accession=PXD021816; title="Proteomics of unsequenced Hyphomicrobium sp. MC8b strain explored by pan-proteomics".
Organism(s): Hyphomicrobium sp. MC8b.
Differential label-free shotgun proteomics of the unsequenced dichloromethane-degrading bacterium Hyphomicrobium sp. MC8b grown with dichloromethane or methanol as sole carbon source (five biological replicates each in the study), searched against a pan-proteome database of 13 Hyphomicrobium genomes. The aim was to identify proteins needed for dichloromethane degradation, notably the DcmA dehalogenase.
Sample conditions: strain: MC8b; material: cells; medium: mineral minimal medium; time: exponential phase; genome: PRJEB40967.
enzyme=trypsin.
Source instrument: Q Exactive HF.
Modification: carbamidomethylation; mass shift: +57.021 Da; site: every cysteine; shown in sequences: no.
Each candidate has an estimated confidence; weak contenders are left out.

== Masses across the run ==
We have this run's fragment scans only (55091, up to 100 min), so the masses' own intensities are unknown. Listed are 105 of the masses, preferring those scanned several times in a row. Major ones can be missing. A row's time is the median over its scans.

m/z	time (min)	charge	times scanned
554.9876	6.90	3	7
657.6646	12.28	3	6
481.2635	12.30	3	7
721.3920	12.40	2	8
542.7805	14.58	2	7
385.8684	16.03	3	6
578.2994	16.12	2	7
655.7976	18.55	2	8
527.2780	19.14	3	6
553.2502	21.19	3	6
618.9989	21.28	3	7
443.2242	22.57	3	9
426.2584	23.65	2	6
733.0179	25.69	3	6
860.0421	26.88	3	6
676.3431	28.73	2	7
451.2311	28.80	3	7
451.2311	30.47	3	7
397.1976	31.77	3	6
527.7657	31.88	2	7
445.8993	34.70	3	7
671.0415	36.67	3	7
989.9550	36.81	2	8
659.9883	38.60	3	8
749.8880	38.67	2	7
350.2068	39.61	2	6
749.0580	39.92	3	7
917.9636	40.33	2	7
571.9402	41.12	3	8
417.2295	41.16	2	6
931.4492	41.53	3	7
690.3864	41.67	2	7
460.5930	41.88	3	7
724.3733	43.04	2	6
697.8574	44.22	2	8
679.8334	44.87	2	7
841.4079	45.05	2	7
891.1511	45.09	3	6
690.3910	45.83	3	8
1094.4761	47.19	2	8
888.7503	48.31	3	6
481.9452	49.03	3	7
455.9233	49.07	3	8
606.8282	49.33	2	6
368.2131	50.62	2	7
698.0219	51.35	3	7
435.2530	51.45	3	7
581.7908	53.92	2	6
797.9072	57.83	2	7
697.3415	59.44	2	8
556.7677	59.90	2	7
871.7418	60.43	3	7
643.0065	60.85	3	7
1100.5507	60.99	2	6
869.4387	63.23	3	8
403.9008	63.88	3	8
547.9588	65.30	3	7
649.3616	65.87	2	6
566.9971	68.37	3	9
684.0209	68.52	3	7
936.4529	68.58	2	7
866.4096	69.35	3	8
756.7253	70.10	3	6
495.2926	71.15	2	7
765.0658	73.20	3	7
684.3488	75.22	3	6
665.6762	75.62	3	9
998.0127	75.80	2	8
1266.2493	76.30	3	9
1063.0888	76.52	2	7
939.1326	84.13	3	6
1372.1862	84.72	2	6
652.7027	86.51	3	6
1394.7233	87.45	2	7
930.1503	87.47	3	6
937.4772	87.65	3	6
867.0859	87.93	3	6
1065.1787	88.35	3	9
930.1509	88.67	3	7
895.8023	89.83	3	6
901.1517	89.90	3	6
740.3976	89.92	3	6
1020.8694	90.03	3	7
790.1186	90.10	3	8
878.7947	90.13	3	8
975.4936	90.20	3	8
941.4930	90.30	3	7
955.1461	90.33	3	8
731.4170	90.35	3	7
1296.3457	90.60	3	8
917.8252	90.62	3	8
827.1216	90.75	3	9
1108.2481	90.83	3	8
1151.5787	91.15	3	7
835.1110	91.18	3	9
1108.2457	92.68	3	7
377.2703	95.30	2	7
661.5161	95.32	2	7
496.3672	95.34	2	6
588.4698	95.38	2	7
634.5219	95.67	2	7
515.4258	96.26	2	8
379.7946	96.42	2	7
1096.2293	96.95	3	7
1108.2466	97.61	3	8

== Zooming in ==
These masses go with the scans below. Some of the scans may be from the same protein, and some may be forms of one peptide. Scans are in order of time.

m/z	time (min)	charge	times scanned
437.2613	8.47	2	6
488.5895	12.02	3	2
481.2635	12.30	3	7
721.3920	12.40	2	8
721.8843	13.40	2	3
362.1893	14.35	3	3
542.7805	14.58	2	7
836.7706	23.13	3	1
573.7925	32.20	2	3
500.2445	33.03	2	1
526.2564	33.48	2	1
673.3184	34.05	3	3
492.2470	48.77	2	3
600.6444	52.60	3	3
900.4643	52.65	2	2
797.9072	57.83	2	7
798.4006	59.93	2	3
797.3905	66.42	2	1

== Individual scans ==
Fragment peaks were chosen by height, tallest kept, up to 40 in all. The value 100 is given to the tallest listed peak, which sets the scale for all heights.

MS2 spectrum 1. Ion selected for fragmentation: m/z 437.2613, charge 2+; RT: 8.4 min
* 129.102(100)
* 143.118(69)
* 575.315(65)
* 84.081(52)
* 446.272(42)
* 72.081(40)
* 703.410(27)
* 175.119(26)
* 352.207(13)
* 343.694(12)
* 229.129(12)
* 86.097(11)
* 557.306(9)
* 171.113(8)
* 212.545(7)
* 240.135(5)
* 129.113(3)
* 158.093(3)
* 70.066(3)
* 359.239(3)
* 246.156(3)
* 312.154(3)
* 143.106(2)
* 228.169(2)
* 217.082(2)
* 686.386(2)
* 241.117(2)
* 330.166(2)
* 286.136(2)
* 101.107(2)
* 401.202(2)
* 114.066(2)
Top hit: AVKESIAR
Reliability: very high
Peak identities: 72.081 V immonium | 84.081 K-17 immonium | 86.097 L/I immonium | 101.107 K immonium | 129.113 R immonium | 143.118 a2 | 158.093 y1-17 | 171.113 b2 | 175.119 y1 | 217.082 internal ES | 228.169 internal VK | 229.129 y2-17 | 246.156 y2 | 312.154 internal ESI-18 | 330.166 internal ESI | 343.694 y6-17^2 | 352.207 y6^2 | 359.239 y3 | 401.202 internal ESIA | 446.272 y4 | 557.306 y5-18 | 575.315 y5 | 686.386 y6-17 | 703.410 y6

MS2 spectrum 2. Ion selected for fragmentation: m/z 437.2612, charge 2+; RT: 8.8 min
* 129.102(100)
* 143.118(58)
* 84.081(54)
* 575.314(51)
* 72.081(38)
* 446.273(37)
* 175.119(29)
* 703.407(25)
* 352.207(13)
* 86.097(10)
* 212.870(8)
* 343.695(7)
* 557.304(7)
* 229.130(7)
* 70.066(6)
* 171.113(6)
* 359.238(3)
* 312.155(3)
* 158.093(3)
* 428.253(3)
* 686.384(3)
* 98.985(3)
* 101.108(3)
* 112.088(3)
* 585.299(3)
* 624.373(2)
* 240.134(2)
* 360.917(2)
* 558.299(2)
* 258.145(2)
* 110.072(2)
The same precursor as scan 1 and at about the same time. Shared peaks include scan 1's b2, y1, y3, y4, y5, y6 and y6^2.
Top hit: AVKESIAR
Reliability: very high
Peak identities: 72.081 V immonium | 84.081 K-17 immonium | 86.097 L/I immonium | 101.108 K immonium | 112.088 R-17 immonium | 143.118 a2 | 158.093 y1-17 | 171.113 b2 | 175.119 y1 | 229.130 y2-17 | 258.145 b5^2 | 343.695 y6-17^2 | 352.207 y6^2 | 359.238 y3 | 428.253 b4 | 446.273 y4 | 557.304 y5-18 | 575.314 y5 | 686.384 y6-17 | 703.407 y6

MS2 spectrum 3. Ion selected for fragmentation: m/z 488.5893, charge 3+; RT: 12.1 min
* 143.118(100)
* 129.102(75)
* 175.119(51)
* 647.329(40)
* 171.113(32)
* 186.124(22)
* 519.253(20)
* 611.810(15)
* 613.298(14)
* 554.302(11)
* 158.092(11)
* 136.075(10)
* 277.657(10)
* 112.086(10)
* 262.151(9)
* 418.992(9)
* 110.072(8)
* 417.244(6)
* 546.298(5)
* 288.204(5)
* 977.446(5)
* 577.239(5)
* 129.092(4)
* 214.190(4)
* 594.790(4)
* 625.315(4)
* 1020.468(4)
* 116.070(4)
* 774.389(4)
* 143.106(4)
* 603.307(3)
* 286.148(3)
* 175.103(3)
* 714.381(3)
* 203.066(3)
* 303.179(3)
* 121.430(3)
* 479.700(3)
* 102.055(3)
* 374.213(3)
Top hit: AVAGKPTAAEATAQR plus a sodium ion in place of a proton (+21.982 Da), site not determined
Reliability: high
Peak identities: 112.086 R-17 immonium | 143.118 a2 | 158.092 y1-17 | 171.113 b2 | 175.119 y1 | 186.124 internal GK | 286.148 y2-17 | 303.179 y2 | 374.213 y3 | 519.253 y10^2 | 546.298 y5 | 611.810 y12^2 | 647.329 y13^2 | 1020.468 y10-17

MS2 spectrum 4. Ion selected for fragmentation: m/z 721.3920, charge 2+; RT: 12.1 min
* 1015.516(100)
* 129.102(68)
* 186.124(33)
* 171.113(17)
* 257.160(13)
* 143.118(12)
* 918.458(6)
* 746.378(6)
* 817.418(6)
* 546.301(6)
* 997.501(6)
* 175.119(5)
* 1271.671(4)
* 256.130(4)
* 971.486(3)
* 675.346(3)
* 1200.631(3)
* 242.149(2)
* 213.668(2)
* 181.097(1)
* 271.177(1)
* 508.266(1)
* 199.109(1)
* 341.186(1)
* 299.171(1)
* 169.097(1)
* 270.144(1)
Against scan 3, the neutral mass is about 21.98 Da lighter. Recurring here: scan 3's b2, y1 and y5. Shifted by that mass, divided by the ion's charge: that scan's y10^2 to 508.266.
Top hit: AVAGKPTAAEATAQR
Reliability: very high
Peak identities: 143.118 a2 | 171.113 b2 | 175.119 y1 | 181.097 internal PT-18 | 186.124 internal GK | 199.109 internal PT | 242.149 b3 | 257.160 internal AGK | 270.144 internal PTA | 271.177 a4 | 299.171 b4 | 508.266 y10^2 | 546.301 y5 | 675.346 y6 | 746.378 y7 | 817.418 y8 | 918.458 y9 | 997.501 y10-18 | 1015.516 y10 | 1200.631 y12 | 1271.671 y13

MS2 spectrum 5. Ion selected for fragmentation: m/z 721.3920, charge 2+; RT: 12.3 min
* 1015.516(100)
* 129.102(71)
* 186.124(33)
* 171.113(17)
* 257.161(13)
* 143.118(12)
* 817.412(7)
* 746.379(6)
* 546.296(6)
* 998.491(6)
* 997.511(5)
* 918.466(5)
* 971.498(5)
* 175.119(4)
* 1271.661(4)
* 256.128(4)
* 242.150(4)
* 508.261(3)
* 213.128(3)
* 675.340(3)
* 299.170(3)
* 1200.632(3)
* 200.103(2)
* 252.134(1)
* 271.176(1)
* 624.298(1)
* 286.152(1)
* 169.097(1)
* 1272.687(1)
Same precursor as scan 4 and at about the same time. Recurring here: scan 4's y6, y7, y8, y9, y10, y10^2, y12 and y13.
Top hit: AVAGKPTAAEATAQR
Reliability: very high
Peak identities: 143.118 a2 | 171.113 b2 | 175.119 y1 | 186.124 internal GK | 200.103 internal AQ | 242.150 b3 | 257.161 internal AGK | 271.176 a4 | 286.152 y2-17 | 299.170 b4 | 508.261 y10^2 | 546.296 y5 | 675.340 y6 | 746.379 y7 | 817.412 y8 | 918.466 y9 | 997.511 y10-18 | 998.491 y10-17 | 1015.516 y10 | 1200.632 y12 | 1271.661 y13

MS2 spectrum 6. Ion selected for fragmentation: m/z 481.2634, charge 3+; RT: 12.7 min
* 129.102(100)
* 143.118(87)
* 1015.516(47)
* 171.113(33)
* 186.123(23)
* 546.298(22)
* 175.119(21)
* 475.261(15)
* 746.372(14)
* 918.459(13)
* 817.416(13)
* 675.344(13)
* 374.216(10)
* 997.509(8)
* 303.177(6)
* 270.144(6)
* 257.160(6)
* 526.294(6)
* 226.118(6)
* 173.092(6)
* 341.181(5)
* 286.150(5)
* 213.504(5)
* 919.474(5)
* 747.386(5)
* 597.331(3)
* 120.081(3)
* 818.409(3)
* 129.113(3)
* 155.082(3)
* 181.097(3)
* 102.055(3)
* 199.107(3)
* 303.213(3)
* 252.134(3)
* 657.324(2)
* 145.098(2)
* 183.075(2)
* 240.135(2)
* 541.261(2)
Same neutral mass as scan 4, at another charge. Shared peaks include that scan's b2, y1, y5, y6, y7, y8, y9 and y10.
Top hit: AVAGKPTAAEATAQR
Reliability: very high
Peak identities: 102.055 E immonium | 129.113 R immonium | 143.118 a2 | 145.098 internal TA-28 | 155.082 internal TA-18 | 171.113 b2 | 173.092 internal TA | 175.119 y1 | 181.097 internal PT-18 | 186.123 internal GK | 199.107 internal PT | 252.134 internal PTA-18 | 257.160 internal AGK | 270.144 internal PTA | 286.150 y2-17 | 303.177 y2 | 341.181 internal PTAA | 374.216 y3 | 475.261 y4 | 541.261 internal PTAAEA | 546.298 y5 | 675.344 y6 | 746.372 y7 | 817.416 y8 | 918.459 y9 | 997.509 y10-18 | 1015.516 y10

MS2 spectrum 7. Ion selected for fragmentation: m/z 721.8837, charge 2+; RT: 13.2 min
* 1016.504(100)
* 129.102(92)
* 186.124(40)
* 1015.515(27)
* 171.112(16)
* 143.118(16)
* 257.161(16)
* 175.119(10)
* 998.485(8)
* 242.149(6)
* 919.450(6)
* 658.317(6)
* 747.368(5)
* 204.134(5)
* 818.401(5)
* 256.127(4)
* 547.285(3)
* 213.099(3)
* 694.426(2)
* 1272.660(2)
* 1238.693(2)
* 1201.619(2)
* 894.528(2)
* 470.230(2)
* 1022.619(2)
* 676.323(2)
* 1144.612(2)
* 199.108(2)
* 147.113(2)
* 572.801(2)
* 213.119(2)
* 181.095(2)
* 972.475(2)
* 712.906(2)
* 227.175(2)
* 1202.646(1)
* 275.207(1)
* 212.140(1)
Compared with scan 4, the neutral mass is about 0.98 Da heavier. The peaks in common include that scan's b2, b3 and y1. Shifted by that mass: that scan's y5 to 547.285, y6 to 676.323, y7 to 747.368, y8 to 818.401, y9 to 919.450.
Top hit: AVAGKPTAAEATAQ[Deamidated]R
Reliability: high
Peak identities: 143.118 a2 | 171.112 b2 | 175.119 y1 | 186.124 internal GK | 199.108 internal PT | 242.149 b3 | 257.161 internal AGK | 547.285 y5 | 572.801 y11^2 | 658.317 y6-18 | 676.323 y6 | 747.368 y7 | 818.401 y8 | 919.450 y9 | 998.485 y10-18 | 1016.504 y10 | 1144.612 y11 | 1201.619 y12 | 1272.660 y13

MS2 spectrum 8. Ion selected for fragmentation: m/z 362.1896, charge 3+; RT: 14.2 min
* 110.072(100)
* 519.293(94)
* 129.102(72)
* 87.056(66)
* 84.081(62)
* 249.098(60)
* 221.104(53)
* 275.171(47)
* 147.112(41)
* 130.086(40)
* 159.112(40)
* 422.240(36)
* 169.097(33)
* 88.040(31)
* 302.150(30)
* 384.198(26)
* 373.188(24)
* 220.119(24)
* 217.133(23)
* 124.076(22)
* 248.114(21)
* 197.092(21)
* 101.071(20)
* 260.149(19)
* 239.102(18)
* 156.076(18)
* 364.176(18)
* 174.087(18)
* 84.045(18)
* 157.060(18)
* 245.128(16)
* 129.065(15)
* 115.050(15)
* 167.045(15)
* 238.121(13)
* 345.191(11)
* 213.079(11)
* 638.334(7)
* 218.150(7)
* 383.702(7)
Top hit: NSVQHPFGAK
Reliability: very high
Peak identities: 84.045 Q-17 immonium | 84.081 K-17 immonium | 87.056 a1 | 101.071 Q immonium | 110.072 H immonium | 129.065 internal GA | 129.102 y1-18 | 130.086 y1-17 | 147.112 y1 | 174.087 a2 | 217.133 internal PF-28 | 218.150 y2 | 245.128 internal PF | 260.149 y5^2 | 275.171 y3 | 302.150 internal PFG | 373.188 internal PFGA | 384.198 y7-17^2 | 422.240 y4 | 519.293 y5

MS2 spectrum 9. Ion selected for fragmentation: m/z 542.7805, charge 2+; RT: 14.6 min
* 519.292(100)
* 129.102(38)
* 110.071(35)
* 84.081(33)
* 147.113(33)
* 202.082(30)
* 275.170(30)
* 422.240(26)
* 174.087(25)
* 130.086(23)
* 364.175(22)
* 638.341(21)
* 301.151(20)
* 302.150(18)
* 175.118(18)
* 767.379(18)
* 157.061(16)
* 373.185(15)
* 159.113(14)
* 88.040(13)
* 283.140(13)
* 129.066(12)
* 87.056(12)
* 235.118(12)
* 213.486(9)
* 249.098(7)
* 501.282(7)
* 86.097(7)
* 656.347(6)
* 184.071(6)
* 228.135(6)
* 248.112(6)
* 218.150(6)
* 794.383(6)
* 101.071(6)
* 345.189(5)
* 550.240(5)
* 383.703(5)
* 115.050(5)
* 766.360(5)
The same neutral mass as scan 8, at another charge and at about the same time. Shared peaks include that scan's y1, y2, y3, y4 and y5.
Top hit: NSVQHPFGAK
Reliability: very high
Peak identities: 84.081 K-17 immonium | 87.056 a1 | 101.071 Q immonium | 110.071 H immonium | 129.066 internal GA | 129.102 y1-18 | 130.086 y1-17 | 147.113 y1 | 174.087 a2 | 184.071 b2-18 | 202.082 b2 | 218.150 y2 | 228.135 internal VQ | 235.118 internal HP | 275.170 y3 | 283.140 b3-18 | 301.151 b3 | 302.150 internal PFG | 373.185 internal PFGA | 422.240 y4 | 519.292 y5 | 656.347 y6 | 767.379 y7-17

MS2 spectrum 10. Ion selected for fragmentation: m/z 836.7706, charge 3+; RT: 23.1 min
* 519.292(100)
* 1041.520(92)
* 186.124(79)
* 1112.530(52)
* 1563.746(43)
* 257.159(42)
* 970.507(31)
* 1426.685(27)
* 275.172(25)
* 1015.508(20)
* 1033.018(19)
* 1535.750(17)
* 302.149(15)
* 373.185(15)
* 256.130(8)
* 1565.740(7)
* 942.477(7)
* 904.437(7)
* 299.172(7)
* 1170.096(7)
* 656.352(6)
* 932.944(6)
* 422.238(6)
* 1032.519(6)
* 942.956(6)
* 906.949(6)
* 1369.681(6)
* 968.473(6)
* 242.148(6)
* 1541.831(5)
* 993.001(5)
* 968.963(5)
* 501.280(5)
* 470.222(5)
Relative to scan 4, this peptide measures about 1066.52 Da heavier. Recurring here: that scan's b3 and b4. Shifted by that mass, divided by the ion's charge: scan 4's y10^2 to 1041.520 (y20^2 here).
Top hit: AVAGKPTAAEATAQRN[Deamidated]SVQHPFGAK
Reliability: moderate
Other candidates: AVAGKPTAAEATAQ[Deamidated]RNSVQHPFGAK [very low]; AVAGKPTAAEATAQRNSVQ[Deamidated]HPFGAK [very low]
Same sequence; the site is what is uncertain.
Peak identities (top candidate): 186.124 internal GK | 242.148 b3 | 257.159 y3-18 | 275.172 y3 | 299.172 b4 | 302.149 internal PFG | 373.185 internal PFGA | 422.238 y4 | 470.222 internal PTAAE | 519.292 y5 | 656.352 y6 | 906.949 y17^2 | 942.477 y18^2 | 970.507 y9 | 993.001 y19^2 | 1032.519 y20-18^2 | 1033.018 y20-17^2 | 1041.520 y20^2 | 1369.681 y12

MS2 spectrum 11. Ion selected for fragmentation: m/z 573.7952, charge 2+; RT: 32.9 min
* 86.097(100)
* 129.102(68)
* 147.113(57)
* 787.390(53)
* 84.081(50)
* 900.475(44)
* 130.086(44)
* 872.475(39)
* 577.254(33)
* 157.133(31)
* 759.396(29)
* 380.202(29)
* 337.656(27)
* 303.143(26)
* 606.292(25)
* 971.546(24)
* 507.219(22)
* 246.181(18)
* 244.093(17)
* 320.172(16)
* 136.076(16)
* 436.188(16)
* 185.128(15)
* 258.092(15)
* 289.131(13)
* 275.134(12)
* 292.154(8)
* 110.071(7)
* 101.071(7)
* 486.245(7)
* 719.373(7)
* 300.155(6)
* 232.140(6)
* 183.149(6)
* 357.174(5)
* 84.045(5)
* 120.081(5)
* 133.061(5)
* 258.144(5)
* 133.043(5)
Top hit: no confident match

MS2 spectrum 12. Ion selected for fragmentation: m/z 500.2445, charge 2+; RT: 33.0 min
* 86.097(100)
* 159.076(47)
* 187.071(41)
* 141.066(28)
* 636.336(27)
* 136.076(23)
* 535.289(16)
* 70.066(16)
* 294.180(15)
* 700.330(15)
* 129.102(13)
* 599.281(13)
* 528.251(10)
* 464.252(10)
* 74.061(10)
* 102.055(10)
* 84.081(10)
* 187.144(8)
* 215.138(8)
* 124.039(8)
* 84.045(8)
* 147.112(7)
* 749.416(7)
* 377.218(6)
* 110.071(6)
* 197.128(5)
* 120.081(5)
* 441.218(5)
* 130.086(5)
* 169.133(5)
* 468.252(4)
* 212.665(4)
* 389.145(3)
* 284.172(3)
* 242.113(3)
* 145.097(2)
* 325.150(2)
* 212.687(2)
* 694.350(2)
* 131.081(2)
Top hit: GELTASM[Oxidation]FK
Reliability: very high
Peak identities: 74.061 T immonium | 84.045 E-18 immonium | 84.081 K-17 immonium | 86.097 L/I immonium | 102.055 E immonium | 120.081 F immonium | 129.102 y1-18 | 130.086 y1-17 | 147.112 y1 | 159.076 a2 | 187.071 b2 | 187.144 internal LT-28 | 197.128 internal LT-18 | 215.138 internal LT | 294.180 y2 | 377.218 y3-64 | 441.218 y3 | 464.252 y4-64 | 528.251 y4 | 535.289 y5-64 | 599.281 y5 | 636.336 y6-64 | 700.330 y6 | 749.416 y7-64

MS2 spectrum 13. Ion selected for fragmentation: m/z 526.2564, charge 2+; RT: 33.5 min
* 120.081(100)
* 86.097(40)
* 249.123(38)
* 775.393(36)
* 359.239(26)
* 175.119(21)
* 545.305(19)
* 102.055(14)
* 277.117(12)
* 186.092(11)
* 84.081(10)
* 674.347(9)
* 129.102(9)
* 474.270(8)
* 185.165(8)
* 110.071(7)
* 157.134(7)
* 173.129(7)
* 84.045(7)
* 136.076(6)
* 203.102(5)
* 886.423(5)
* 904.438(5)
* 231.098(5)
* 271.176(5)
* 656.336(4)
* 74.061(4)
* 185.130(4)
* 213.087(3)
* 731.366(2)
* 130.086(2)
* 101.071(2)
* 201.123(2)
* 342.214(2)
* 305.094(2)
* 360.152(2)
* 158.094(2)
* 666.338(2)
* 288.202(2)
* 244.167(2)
Top hit: FETEADAIR
Reliability: very high
Peak identities: 74.061 T immonium | 84.045 E-18 immonium | 86.097 L/I immonium | 102.055 E immonium | 120.081 F immonium | 157.134 internal AI-28 | 158.094 y1-17 | 175.119 y1 | 185.130 internal AI | 203.102 internal ET-28 | 213.087 internal ET-18 | 231.098 internal ET | 249.123 a2 | 271.176 y2-17 | 277.117 b2 | 288.202 y2 | 342.214 y3-17 | 359.239 y3 | 360.152 b3-18 | 474.270 y4 | 545.305 y5 | 656.336 y6-18 | 674.347 y6 | 775.393 y7 | 886.423 y8-18 | 904.438 y8

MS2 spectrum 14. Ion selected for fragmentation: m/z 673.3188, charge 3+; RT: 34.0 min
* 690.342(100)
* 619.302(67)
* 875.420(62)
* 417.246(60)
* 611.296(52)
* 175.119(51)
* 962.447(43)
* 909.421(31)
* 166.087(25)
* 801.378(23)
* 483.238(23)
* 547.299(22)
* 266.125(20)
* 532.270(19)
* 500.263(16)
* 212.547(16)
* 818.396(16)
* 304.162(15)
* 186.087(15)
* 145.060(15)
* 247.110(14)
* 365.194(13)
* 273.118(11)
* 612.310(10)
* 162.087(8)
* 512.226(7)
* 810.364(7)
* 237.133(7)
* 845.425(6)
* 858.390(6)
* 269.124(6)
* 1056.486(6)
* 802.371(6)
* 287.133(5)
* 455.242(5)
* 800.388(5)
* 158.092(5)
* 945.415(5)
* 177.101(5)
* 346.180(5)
Top hit: unidentified

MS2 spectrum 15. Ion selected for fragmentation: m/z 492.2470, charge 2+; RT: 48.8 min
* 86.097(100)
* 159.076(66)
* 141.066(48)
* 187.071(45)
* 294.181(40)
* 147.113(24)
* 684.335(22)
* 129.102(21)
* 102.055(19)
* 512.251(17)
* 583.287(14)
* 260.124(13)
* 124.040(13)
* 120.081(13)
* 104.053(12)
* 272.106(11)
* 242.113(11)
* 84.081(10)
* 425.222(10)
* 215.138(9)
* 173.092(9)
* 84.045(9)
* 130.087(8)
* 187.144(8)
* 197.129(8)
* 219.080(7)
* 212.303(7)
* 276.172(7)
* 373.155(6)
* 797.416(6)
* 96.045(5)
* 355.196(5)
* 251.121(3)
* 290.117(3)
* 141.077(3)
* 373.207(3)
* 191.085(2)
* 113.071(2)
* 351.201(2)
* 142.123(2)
Relative to scan 12, the neutral mass is about 16.00 Da lighter. Recurring here: scan 12's b2, y1 and y2. Shifted by that mass: that scan's y3 to 425.222, y4 to 512.251, y5 to 583.287, y6 to 684.335.
Top hit: GELTASMFK
Reliability: very high
Peak identities: 84.045 E-18 immonium | 84.081 K-17 immonium | 86.097 L/I immonium | 102.055 E immonium | 104.053 M immonium | 120.081 F immonium | 129.102 y1-18 | 130.087 y1-17 | 147.113 y1 | 159.076 a2 | 173.092 internal TA | 187.071 b2 | 187.144 internal LT-28 | 191.085 internal SM-28 | 197.129 internal LT-18 | 215.138 internal LT | 219.080 internal SM | 242.113 internal TAS-18 | 260.124 internal TAS | 272.106 internal ASM-18 | 276.172 y2-18 | 290.117 internal ASM | 294.181 y2 | 373.207 internal LTAS | 425.222 y3 | 512.251 y4 | 583.287 y5 | 684.335 y6 | 797.416 y7

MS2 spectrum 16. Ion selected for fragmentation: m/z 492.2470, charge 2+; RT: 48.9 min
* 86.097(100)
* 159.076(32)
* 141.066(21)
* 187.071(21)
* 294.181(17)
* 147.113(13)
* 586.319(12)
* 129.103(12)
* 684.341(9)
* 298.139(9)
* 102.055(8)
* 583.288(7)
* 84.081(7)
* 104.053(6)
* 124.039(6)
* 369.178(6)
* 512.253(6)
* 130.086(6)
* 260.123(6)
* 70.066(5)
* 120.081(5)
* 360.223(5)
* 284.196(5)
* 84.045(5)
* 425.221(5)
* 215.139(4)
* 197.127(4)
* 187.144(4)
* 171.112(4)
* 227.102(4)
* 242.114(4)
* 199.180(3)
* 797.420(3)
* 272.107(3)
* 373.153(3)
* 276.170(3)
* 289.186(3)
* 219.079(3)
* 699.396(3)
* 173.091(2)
Same precursor as scan 15 and at about the same time. The peaks in common include that scan's b2, y1, y2, y3, y4, y5, y6 and y7.
Top hit: GELTASMFK
Reliability: very high
Peak identities: 84.045 E-18 immonium | 84.081 K-17 immonium | 86.097 L/I immonium | 102.055 E immonium | 104.053 M immonium | 120.081 F immonium | 129.103 y1-18 | 130.086 y1-17 | 147.113 y1 | 159.076 a2 | 173.091 internal TA | 187.071 b2 | 187.144 internal LT-28 | 197.127 internal LT-18 | 215.139 internal LT | 219.079 internal SM | 242.114 internal TAS-18 | 260.123 internal TAS | 276.170 y2-18 | 294.181 y2 | 425.221 y3 | 512.253 y4 | 583.288 y5 | 684.341 y6 | 797.420 y7

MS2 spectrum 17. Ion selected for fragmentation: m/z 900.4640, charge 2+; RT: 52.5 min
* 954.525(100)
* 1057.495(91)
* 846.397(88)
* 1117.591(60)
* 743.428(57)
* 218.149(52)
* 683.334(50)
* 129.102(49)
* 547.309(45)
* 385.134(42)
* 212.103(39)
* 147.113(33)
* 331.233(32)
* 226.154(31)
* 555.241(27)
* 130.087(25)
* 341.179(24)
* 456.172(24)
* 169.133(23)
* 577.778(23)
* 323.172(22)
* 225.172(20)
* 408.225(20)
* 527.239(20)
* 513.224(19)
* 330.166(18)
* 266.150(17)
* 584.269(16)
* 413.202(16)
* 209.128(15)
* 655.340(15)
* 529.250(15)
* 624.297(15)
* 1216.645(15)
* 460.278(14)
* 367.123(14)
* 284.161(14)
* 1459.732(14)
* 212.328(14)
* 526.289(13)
Top hit: unassigned

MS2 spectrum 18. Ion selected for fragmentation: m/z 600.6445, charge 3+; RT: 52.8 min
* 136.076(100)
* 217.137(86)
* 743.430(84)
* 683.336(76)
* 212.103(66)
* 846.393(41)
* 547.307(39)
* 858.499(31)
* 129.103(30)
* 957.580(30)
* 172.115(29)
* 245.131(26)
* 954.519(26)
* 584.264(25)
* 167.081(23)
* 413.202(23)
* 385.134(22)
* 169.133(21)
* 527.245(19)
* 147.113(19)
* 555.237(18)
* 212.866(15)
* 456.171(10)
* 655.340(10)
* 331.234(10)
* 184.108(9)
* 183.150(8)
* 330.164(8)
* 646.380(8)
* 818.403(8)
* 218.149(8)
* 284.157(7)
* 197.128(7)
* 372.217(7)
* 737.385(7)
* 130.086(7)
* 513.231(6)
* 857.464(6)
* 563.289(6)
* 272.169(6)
Top hit: no peptide assigned

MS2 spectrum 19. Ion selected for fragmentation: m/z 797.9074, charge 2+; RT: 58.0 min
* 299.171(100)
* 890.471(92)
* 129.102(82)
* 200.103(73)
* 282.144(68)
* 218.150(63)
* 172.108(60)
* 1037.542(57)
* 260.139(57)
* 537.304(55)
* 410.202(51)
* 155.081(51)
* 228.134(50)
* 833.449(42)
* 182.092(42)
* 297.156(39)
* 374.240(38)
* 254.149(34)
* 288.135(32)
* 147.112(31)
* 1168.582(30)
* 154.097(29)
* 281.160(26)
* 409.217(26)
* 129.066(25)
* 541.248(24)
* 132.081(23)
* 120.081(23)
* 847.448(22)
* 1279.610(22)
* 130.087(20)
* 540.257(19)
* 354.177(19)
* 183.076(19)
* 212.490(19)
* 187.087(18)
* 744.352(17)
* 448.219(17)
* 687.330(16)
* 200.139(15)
Top hit: QAVQMFGPAQYGVAK
Reliability: very high
Peak identities: 120.081 F immonium | 129.102 y1-18 | 130.087 y1-17 | 147.112 y1 | 155.081 internal GP | 172.108 a2 | 182.092 b2-18 | 183.076 b2-17 | 200.103 b2 | 200.139 y2-18 | 218.150 y2 | 228.134 internal VQ | 281.160 b3-18 | 282.144 b3-17 | 297.156 internal PAQ | 299.171 b3 | 354.177 internal GPAQ | 374.240 y4 | 409.217 b4-18 | 410.202 b4-17 | 448.219 internal QYGV | 537.304 y5 | 540.257 b5-18 | 541.248 b5-17 | 687.330 b6-18 | 744.352 b7-18 | 833.449 y8 | 890.471 y9 | 1037.542 y10 | 1168.582 y11 | 1279.610 y12-17

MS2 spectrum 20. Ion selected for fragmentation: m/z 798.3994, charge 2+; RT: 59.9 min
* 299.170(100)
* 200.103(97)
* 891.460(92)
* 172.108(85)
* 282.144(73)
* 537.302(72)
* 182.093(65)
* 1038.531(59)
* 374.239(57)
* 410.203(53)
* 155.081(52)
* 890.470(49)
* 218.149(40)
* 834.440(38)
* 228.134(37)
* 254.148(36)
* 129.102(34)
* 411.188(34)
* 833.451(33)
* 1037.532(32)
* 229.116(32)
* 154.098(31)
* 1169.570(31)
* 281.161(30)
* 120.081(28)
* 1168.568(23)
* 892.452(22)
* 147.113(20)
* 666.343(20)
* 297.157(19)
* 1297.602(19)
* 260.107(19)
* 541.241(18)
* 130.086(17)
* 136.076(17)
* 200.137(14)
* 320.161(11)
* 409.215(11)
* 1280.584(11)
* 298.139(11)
Relative to scan 19, the neutral mass is about 0.98 Da heavier. Recurring here: scan 19's b2, b3, y1, y2, y4 and y5. Shifted by that mass: scan 19's y8 to 834.440, y9 to 891.460, y10 to 1038.531, y11 to 1169.570.
Top hit: QAVQMFGPAQ[Deamidated]YGVAK
Reliability: high
Peak identities: 120.081 F immonium | 129.102 y1-18 | 130.086 y1-17 | 136.076 Y immonium | 147.113 y1 | 155.081 internal GP | 172.108 a2 | 182.093 b2-18 | 200.103 b2 | 200.137 y2-18 | 218.149 y2 | 228.134 internal VQ | 260.107 internal QM | 281.161 b3-18 | 282.144 b3-17 | 298.139 internal PAQ[Deamidated] | 299.170 b3 | 320.161 internal YGV | 374.239 y4 | 409.215 b4-18 | 410.203 b4-17 | 537.302 y5 | 541.241 b5-17 | 666.343 y6 | 834.440 y8 | 891.460 y9 | 1038.531 y10 | 1169.570 y11 | 1280.584 y12-17

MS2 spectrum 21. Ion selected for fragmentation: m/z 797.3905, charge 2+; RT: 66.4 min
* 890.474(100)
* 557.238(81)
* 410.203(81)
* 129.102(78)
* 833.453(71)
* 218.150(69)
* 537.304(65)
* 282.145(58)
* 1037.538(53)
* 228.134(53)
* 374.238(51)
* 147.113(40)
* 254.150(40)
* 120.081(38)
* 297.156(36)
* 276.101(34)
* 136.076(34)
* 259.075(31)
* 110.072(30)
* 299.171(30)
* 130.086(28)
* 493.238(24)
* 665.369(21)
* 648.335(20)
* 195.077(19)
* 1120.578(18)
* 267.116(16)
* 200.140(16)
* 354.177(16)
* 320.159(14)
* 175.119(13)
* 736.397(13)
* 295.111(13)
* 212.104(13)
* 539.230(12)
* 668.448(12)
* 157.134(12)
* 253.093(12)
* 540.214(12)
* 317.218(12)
Against scan 19, this peptide measures about 1.03 Da lighter. Recurring here: scan 19's y1, y2, y4, y5, y8, y9 and y10.
Top hit: [Gln->pyro-Glu]-QAVQM[Oxidation]FGPAQYGVAK
Reliability: very high
Peak identities: 120.081 F immonium | 129.102 y1-18 | 130.086 y1-17 | 136.076 Y immonium | 147.113 y1 | 200.140 y2-18 | 218.150 y2 | 228.134 internal VQ | 254.150 a3 | 267.116 internal M[Oxidation]F-28 | 276.101 internal QM[Oxidation] | 282.145 b3 | 295.111 internal M[Oxidation]F | 297.156 internal PAQ | 299.171 internal AVQ | 317.218 y3 | 320.159 internal YGV | 354.177 internal GPAQ | 374.238 y4 | 410.203 b4 | 493.238 b5-64 | 537.304 y5 | 539.230 b5-18 | 540.214 b5-17 | 557.238 b5 | 648.335 y6-17 | 736.397 y7 | 833.453 y8 | 890.474 y9 | 1037.538 y10 | 1120.578 y11-64

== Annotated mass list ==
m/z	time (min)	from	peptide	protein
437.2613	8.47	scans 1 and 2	AVKESIAR	5,6,7,8-tetrahydromethanopterin hydro-lyase (N0B337)
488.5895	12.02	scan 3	AVAGKPTAAEATAQR plus a sodium ion in place of a proton (+21.982 Da), site not determined	5,6,7,8-tetrahydromethanopterin hydro-lyase (N0B337)
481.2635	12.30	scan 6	AVAGKPTAAEATAQR	5,6,7,8-tetrahydromethanopterin hydro-lyase (N0B337)
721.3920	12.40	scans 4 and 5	AVAGKPTAAEATAQR	5,6,7,8-tetrahydromethanopterin hydro-lyase (N0B337)
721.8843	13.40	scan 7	AVAGKPTAAEATAQ[Deamidated]R	5,6,7,8-tetrahydromethanopterin hydro-lyase (N0B337)
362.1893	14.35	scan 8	NSVQHPFGAK	5,6,7,8-tetrahydromethanopterin hydro-lyase (N0B337)
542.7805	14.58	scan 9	NSVQHPFGAK	5,6,7,8-tetrahydromethanopterin hydro-lyase (N0B337)
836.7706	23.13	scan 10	AVAGKPTAAEATAQRN[Deamidated]SVQHPFGAK (site uncertain)	5,6,7,8-tetrahydromethanopterin hydro-lyase (N0B337)
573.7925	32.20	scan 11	unlabelled	-
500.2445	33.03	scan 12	GELTASM[Oxidation]FK	-
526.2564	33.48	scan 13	FETEADAIR	-
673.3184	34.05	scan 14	unlabelled	-
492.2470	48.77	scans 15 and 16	GELTASMFK	-
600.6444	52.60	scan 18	unlabelled	-
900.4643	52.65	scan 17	unlabelled	-
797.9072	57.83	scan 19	QAVQMFGPAQYGVAK	5,6,7,8-tetrahydromethanopterin hydro-lyase (N0B337)
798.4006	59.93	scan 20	QAVQMFGPAQ[Deamidated]YGVAK	5,6,7,8-tetrahydromethanopterin hydro-lyase (N0B337)
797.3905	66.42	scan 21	[Gln->pyro-Glu]-QAVQM[Oxidation]FGPAQYGVAK	5,6,7,8-tetrahydromethanopterin hydro-lyase (N0B337)

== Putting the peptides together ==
- Scans 1, 2, 3, 4, 5, 6, 7, 8, 9, 10, 19, 20 and 21: 5 peptides of 5,6,7,8-tetrahydromethanopterin hydro-lyase (HYPDE_31273, N0B337, Hyphomicrobium denitrificans). These scans cover residues 79-93 and 137-169 of its 170 residues.